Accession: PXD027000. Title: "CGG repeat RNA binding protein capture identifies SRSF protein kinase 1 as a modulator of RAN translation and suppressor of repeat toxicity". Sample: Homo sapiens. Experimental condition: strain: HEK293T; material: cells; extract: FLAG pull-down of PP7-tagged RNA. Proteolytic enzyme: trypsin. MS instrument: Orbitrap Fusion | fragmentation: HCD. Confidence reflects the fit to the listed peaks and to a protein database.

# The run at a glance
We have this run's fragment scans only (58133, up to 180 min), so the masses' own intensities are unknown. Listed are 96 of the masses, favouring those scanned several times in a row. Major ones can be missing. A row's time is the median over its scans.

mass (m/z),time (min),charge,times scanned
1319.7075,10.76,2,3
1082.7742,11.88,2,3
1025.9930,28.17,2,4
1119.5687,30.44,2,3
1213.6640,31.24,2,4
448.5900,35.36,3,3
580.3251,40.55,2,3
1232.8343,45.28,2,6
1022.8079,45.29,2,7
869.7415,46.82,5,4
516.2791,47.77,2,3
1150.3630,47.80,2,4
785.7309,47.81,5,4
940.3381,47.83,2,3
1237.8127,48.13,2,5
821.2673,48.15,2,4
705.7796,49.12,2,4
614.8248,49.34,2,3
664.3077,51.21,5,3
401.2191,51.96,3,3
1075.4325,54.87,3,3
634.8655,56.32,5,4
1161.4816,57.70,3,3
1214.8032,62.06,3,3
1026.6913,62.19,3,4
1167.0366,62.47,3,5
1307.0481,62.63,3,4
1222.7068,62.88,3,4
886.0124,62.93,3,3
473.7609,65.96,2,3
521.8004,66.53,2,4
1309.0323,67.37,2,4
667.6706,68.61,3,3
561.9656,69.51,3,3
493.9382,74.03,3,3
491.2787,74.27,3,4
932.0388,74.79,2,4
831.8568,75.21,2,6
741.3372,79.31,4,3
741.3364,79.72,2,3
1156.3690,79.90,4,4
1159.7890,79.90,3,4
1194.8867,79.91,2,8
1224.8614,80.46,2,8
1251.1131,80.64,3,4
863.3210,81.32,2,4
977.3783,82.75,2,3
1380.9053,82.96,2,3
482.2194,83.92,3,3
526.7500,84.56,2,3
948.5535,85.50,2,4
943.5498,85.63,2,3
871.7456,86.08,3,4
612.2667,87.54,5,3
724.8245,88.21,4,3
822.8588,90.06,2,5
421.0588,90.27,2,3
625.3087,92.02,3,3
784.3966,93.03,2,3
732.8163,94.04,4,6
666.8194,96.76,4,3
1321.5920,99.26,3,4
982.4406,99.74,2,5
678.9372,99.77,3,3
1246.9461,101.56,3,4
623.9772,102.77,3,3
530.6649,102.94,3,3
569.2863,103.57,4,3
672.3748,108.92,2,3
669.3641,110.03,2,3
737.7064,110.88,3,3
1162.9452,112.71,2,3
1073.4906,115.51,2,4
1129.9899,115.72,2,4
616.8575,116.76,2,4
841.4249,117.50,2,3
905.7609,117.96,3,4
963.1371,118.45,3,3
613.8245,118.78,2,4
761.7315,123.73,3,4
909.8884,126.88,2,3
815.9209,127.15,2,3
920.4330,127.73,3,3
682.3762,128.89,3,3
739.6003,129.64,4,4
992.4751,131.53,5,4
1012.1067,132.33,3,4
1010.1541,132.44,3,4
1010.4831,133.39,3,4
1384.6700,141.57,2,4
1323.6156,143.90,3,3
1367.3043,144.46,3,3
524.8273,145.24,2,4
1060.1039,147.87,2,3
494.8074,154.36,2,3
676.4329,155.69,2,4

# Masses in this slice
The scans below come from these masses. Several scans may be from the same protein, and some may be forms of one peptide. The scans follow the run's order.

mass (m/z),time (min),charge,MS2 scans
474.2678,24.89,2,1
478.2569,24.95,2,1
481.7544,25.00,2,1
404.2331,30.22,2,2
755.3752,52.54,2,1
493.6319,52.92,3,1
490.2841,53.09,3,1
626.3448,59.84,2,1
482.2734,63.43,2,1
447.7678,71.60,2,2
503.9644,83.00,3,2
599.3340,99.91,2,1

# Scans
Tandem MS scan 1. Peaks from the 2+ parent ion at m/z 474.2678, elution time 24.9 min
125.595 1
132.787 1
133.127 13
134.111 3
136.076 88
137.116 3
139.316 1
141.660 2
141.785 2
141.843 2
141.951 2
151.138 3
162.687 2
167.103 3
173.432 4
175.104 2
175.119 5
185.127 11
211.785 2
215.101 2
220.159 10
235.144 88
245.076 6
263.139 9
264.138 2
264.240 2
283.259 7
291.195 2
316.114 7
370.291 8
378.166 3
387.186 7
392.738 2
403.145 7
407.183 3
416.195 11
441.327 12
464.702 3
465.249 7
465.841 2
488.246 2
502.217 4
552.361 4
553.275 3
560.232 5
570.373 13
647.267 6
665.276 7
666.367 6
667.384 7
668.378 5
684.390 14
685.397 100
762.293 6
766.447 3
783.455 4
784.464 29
Best match: YVDEASK[Label:2H(4)]K[Label:2H(4)]
Estimated confidence: 0.99
Labelled peaks: 133.127 y1-H2O, 134.111 y1-NH3, 136.076 Imm-Y, 151.138 y1, 215.101 internal VD, 220.159 internal SK[Label:2H(4)], 235.144 a2, 245.076 internal DE, 263.139 b2, 283.259 y2, 291.195 internal ASK[Label:2H(4)], 316.114 internal DEA, 370.291 y3, 378.166 b3, 392.738 y7(2+), 403.145 internal DEAS, 441.327 y4, 552.361 y5-H2O, 560.232 b5-H2O, 570.373 y5, 647.267 b6-H2O, 665.276 b6, 667.384 y6-H2O, 668.378 y6-NH3, 685.397 y6, 766.447 y7-H2O, 784.464 y7

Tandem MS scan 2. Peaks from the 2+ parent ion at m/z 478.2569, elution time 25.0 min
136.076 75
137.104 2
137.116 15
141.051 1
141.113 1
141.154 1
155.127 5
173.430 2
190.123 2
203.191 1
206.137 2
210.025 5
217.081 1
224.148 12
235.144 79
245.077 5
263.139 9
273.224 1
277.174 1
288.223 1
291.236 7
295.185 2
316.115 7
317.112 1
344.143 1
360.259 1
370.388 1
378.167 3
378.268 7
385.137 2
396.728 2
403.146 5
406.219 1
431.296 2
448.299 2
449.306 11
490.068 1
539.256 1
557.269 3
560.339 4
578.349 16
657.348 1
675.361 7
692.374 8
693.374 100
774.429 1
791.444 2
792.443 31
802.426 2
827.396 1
Relative to scan 1, this peptide measures about 7.98 Da heavier. The peaks in common include that scan's b2 and b3. Shifted by that mass: that scan's y2 to 291.236, y3 to 378.268, y4 to 449.306, y5 to 578.349, y6 to 693.374.
Best match: YVDEASK[Label:13C(6)15N(2)]K[Label:13C(6)15N(2)]
Estimated confidence: 0.99
Labelled peaks: 136.076 Imm-Y, 137.116 y1-H2O, 155.127 y1, 206.137 internal SK[Label:13C(6)15N(2)]-H2O, 217.081 internal DE-CO, 224.148 internal SK[Label:13C(6)15N(2)], 235.144 a2, 245.077 internal DE, 263.139 b2, 273.224 y2-H2O, 277.174 internal ASK[Label:13C(6)15N(2)]-H2O, 291.236 y2, 295.185 internal ASK[Label:13C(6)15N(2)], 316.115 internal DEA, 344.143 internal VDE, 360.259 y3-H2O, 378.167 b3, 378.268 y3, 396.728 y7(2+), 403.146 internal DEAS, 431.296 y4-H2O, 449.306 y4, 560.339 y5-H2O, 578.349 y5, 675.361 y6-H2O, 693.374 y6, 774.429 y7-H2O, 792.443 y7

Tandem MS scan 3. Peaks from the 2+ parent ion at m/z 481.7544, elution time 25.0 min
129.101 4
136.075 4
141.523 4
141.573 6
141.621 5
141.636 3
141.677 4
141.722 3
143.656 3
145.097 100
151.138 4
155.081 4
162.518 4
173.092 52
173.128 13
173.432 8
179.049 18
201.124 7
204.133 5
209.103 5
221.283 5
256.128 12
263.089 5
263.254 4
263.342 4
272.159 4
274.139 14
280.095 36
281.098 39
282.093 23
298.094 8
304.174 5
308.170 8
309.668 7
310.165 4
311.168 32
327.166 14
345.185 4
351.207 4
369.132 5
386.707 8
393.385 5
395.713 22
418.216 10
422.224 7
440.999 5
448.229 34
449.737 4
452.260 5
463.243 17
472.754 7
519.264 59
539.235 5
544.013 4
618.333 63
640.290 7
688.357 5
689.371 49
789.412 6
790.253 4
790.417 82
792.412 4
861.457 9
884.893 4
Best match: TATAVAHC[Carbamidomethyl]K[Label:2H(4)]
Estimated confidence: 0.99
Labelled peaks: 145.097 a2, 151.138 y1, 155.081 b2-H2O, 173.092 b2, 209.103 internal AH, 256.128 b3-H2O, 272.159 internal TAV, 274.139 b3, 298.094 internal HC[Carbamidomethyl], 308.170 internal VAH, 309.668 y5(2+), 311.168 y2, 327.166 b4-H2O, 345.185 y6(2+), 369.132 internal AHC[Carbamidomethyl], 386.707 y7-H2O(2+), 395.713 y7(2+), 422.224 y8-H2O(2+), 448.229 y3, 472.754 precursor-H2O(2+), 519.264 y4, 618.333 y5, 689.371 y6, 790.417 y7, 861.457 y8

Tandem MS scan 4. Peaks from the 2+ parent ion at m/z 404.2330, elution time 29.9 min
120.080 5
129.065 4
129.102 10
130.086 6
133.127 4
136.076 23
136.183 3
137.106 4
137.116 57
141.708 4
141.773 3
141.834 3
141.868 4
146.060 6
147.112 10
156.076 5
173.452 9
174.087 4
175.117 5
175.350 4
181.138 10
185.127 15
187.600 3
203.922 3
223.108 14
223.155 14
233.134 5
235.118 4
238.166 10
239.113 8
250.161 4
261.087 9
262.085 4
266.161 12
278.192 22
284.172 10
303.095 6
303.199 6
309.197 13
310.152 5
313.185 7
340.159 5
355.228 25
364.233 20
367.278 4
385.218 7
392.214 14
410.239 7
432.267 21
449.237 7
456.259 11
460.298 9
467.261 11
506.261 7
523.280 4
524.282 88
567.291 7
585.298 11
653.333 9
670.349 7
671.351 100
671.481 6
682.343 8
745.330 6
Best match: K[Label:13C(6)15N(2)]FGGPGAR[Label:13C(6)15N(4)]
Estimated confidence: 0.99
Labelled peaks: 120.080 Imm-F, 185.127 y1, 313.185 y3, 410.239 y4, 467.261 y5, 524.282 y6, 671.351 y7

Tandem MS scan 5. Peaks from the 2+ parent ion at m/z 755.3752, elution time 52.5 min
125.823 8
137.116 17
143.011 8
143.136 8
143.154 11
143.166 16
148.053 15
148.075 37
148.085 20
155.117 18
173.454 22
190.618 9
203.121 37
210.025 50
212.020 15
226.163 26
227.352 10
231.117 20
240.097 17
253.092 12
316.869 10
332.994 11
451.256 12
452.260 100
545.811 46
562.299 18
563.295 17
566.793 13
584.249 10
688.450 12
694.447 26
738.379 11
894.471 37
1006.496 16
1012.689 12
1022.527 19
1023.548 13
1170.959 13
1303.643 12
Best match: VMEQQSNLQPEAK[Label:13C(6)15N(2)]
Estimated confidence: 0.85
Labelled peaks: 137.116 y1-H2O, 203.121 a2, 226.163 y2, 231.117 b2, 452.260 y4, 562.299 y5-H2O, 563.295 y5-NH3, 566.793 y10-H2O(2+), 894.471 y8, 1022.527 y9

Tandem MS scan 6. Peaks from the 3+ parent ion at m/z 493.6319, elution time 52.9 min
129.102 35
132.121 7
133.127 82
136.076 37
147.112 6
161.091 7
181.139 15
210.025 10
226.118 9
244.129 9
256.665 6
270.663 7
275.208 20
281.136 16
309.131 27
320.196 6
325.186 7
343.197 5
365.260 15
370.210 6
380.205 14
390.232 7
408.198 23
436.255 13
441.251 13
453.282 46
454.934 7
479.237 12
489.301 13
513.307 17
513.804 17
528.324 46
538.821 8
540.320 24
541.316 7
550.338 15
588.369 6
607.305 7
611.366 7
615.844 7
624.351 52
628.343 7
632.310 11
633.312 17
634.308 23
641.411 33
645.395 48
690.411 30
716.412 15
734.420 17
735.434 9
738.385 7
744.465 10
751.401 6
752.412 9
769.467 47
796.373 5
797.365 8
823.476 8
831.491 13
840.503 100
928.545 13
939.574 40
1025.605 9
Best match: VK[Label:2H(4)]GGGHVAQIYAIR[Label:13C(6)]
Estimated confidence: 0.99
Labelled peaks: 136.076 Imm-Y, 181.139 y1, 270.663 b6(2+), 309.131 internal GGGH, 320.196 b7(2+), 365.260 y3, 528.324 y4, 538.821 y9(2+), 540.320 b6, 615.844 y12-NH3(2+), 624.351 y12(2+), 641.411 y5, 690.411 y13(2+), 769.467 y6, 823.476 y7-NH3, 840.503 y7, 939.574 y8

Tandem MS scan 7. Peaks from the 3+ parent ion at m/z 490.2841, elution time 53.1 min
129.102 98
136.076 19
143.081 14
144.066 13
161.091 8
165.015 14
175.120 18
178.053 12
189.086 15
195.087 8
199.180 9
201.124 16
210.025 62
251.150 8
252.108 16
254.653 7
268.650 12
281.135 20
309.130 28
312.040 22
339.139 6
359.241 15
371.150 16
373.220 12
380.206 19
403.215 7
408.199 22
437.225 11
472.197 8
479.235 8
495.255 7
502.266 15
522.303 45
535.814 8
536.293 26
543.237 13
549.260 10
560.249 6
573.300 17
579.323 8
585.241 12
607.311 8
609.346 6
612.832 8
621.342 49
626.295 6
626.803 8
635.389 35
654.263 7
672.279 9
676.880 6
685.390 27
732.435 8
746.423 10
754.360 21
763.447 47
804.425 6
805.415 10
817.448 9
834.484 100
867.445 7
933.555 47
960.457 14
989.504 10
Best match: VKGGGHVAQIYAIR
Estimated confidence: 0.99
Labelled peaks: 136.076 Imm-Y, 175.120 y1, 195.087 internal GH, 252.108 internal GGH, 268.650 b6(2+), 309.130 internal GGGH, 359.241 y3, 522.303 y4, 535.814 y9(2+), 536.293 b6, 612.832 y12-NH3(2+), 621.342 y12(2+), 635.389 y5, 676.880 y13-NH3(2+), 685.390 y13(2+), 746.423 y6-NH3, 763.447 y6, 834.484 y7, 933.555 y8

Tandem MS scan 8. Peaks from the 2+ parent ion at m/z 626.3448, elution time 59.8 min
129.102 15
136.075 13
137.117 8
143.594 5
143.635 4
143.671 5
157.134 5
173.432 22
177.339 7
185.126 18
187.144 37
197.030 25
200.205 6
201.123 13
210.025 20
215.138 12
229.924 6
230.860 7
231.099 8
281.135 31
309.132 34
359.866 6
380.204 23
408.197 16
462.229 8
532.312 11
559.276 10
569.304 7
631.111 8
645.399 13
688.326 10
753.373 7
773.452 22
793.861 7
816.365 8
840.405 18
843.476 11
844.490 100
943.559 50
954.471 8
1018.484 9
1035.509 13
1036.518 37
Best match: GGGHVAQIYAIR[Label:13C(6)15N(4)]
Estimated confidence: 0.99
Labelled peaks: 136.075 Imm-Y, 185.126 y1, 281.135 a4, 309.132 b4, 380.204 a5, 408.197 b5, 532.312 y4, 645.399 y5, 773.452 y6, 844.490 y7, 943.559 y8, 954.471 b10

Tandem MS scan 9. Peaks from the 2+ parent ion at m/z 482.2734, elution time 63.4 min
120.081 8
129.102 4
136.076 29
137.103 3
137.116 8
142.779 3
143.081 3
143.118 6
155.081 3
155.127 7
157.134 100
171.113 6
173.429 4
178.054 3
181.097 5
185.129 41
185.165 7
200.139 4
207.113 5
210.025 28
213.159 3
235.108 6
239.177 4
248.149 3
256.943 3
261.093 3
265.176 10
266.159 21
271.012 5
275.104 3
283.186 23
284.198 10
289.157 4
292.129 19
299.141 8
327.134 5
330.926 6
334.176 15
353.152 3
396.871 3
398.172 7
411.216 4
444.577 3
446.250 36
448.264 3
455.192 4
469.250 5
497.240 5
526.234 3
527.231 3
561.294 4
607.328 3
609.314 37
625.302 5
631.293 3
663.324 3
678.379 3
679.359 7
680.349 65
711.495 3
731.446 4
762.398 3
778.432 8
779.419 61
Best match: ALVAYYQK[Label:13C(6)15N(2)]
Estimated confidence: 0.99
Labelled peaks: 136.076 Imm-Y, 137.116 y1-H2O, 143.118 internal VA-CO, 155.127 y1, 157.134 a2, 171.113 internal VA, 185.129 b2, 185.165 internal LV-CO, 207.113 internal AY-CO, 213.159 internal LV, 235.108 internal AY, 265.176 y2-H2O, 266.159 y2-NH3, 283.186 y2, 284.198 b3, 292.129 internal YQ, 299.141 internal YY-CO, 327.134 internal YY, 334.176 internal VAY, 398.172 internal AYY, 446.250 y3, 455.192 internal YYQ, 497.240 internal VAYY, 526.234 internal AYYQ, 609.314 y4, 663.324 y5-NH3, 680.349 y5, 762.398 y6-NH3, 779.419 y6

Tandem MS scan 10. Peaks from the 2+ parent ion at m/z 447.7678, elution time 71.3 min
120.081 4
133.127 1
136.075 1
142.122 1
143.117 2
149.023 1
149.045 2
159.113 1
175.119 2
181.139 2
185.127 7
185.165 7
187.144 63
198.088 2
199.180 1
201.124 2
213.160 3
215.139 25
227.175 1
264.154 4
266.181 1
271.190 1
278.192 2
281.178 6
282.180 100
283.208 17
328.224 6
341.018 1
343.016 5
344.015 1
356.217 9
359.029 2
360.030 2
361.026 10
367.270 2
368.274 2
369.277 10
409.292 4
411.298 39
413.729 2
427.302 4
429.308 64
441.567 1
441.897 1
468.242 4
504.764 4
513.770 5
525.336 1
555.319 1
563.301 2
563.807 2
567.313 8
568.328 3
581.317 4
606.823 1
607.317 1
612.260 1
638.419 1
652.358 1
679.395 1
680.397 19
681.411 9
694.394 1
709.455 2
Best match: TLLVADPR[Label:13C(6)15N(4)]
Estimated confidence: 0.95
Labelled peaks: 185.127 y1, 185.165 internal LV-CO, 187.144 a2, 199.180 internal LL-CO, 213.160 internal LV, 215.139 b2, 227.175 internal LL, 282.180 y2, 328.224 b3, 468.242 y4, 567.313 y5, 680.397 y6

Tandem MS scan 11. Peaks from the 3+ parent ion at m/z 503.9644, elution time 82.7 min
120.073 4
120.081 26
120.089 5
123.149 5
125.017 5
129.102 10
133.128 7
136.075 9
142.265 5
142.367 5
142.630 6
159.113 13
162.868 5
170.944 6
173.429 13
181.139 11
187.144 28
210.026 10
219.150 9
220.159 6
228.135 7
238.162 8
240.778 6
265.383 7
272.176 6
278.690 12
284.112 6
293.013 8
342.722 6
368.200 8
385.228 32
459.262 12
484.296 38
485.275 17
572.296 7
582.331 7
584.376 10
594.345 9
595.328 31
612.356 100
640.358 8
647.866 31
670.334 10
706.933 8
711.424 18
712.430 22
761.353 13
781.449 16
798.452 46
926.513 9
Best match: PSK[Label:2H(4)]GPLQSVQVFGR[Label:13C(6)]
Estimated confidence: 0.99
Labelled peaks: 120.081 Imm-F, 159.113 b3(2+), 181.139 y1, 220.159 internal SK[Label:2H(4)], 228.135 internal VQ, 238.162 y2, 368.200 y3-NH3, 385.228 y3, 484.296 y4, 584.376 b6, 595.328 y5-NH3, 612.356 y5, 711.424 y6, 712.430 b7, 781.449 b8-H2O, 798.452 y7, 926.513 y8

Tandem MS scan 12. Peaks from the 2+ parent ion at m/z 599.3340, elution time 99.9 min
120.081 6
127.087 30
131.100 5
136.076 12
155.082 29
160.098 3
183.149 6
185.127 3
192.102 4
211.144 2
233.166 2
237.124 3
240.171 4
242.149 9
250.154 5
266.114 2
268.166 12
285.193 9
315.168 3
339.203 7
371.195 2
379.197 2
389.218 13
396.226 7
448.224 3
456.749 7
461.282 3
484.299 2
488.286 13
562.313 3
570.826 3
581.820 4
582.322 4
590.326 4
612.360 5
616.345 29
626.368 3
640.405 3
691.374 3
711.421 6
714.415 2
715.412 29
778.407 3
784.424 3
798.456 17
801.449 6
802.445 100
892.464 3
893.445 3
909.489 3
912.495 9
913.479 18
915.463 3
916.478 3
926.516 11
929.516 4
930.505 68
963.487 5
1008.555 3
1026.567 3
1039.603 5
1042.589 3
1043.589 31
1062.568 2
Best match: GPLQSVQVFGR[Label:13C(6)15N(4)]
Estimated confidence: 0.99
Labelled peaks: 120.081 Imm-F, 127.087 a2, 155.082 b2, 183.149 internal PL-CO, 185.127 y1, 211.144 internal PL, 240.171 a3, 242.149 y2, 250.154 b3-H2O, 268.166 b3, 315.168 internal QSV, 339.203 internal PLQ, 379.197 b4-NH3, 389.218 y3, 396.226 b4, 456.749 y8-H2O(2+), 488.286 y4, 562.313 y10-NH3(2+), 570.826 y10(2+), 582.322 b6, 590.326 precursor-H2O(2+), 616.345 y5, 715.412 y6, 802.445 y7, 912.495 y8-H2O, 913.479 y8-NH3, 930.505 y8, 1026.567 y9-NH3, 1043.589 y9

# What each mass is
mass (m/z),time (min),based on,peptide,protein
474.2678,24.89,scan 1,YVDEASK[Label:2H(4)]K[Label:2H(4)],RPS16
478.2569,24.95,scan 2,YVDEASK[Label:13C(6)15N(2)]K[Label:13C(6)15N(2)],RPS16
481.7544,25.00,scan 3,TATAVAHC[Carbamidomethyl]K[Label:2H(4)],RPS16
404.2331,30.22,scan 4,K[Label:13C(6)15N(2)]FGGPGAR[Label:13C(6)15N(4)],RPS16
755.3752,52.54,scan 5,VMEQQSNLQPEAK[Label:13C(6)15N(2)],MGA
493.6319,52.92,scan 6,VK[Label:2H(4)]GGGHVAQIYAIR[Label:13C(6)],RPS16
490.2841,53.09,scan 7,VKGGGHVAQIYAIR,RPS16
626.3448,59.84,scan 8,GGGHVAQIYAIR[Label:13C(6)15N(4)],RPS16
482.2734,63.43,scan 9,ALVAYYQK[Label:13C(6)15N(2)],RPS16
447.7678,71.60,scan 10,TLLVADPR[Label:13C(6)15N(4)],RPS16
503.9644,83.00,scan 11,PSK[Label:2H(4)]GPLQSVQVFGR[Label:13C(6)],RPS16
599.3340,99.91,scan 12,GPLQSVQVFGR[Label:13C(6)15N(4)],RPS16

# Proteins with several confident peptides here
- Scans 1, 2, 3, 4, 6, 7, 8, 9, 10, 11 and 12: 9 peptides of Small ribosomal subunit protein uS9 (RPS16, P62249). These scans cover residues 2-15, 18-26, 72-85, 91-106, 118-125 and 131-138 of its 146 residues.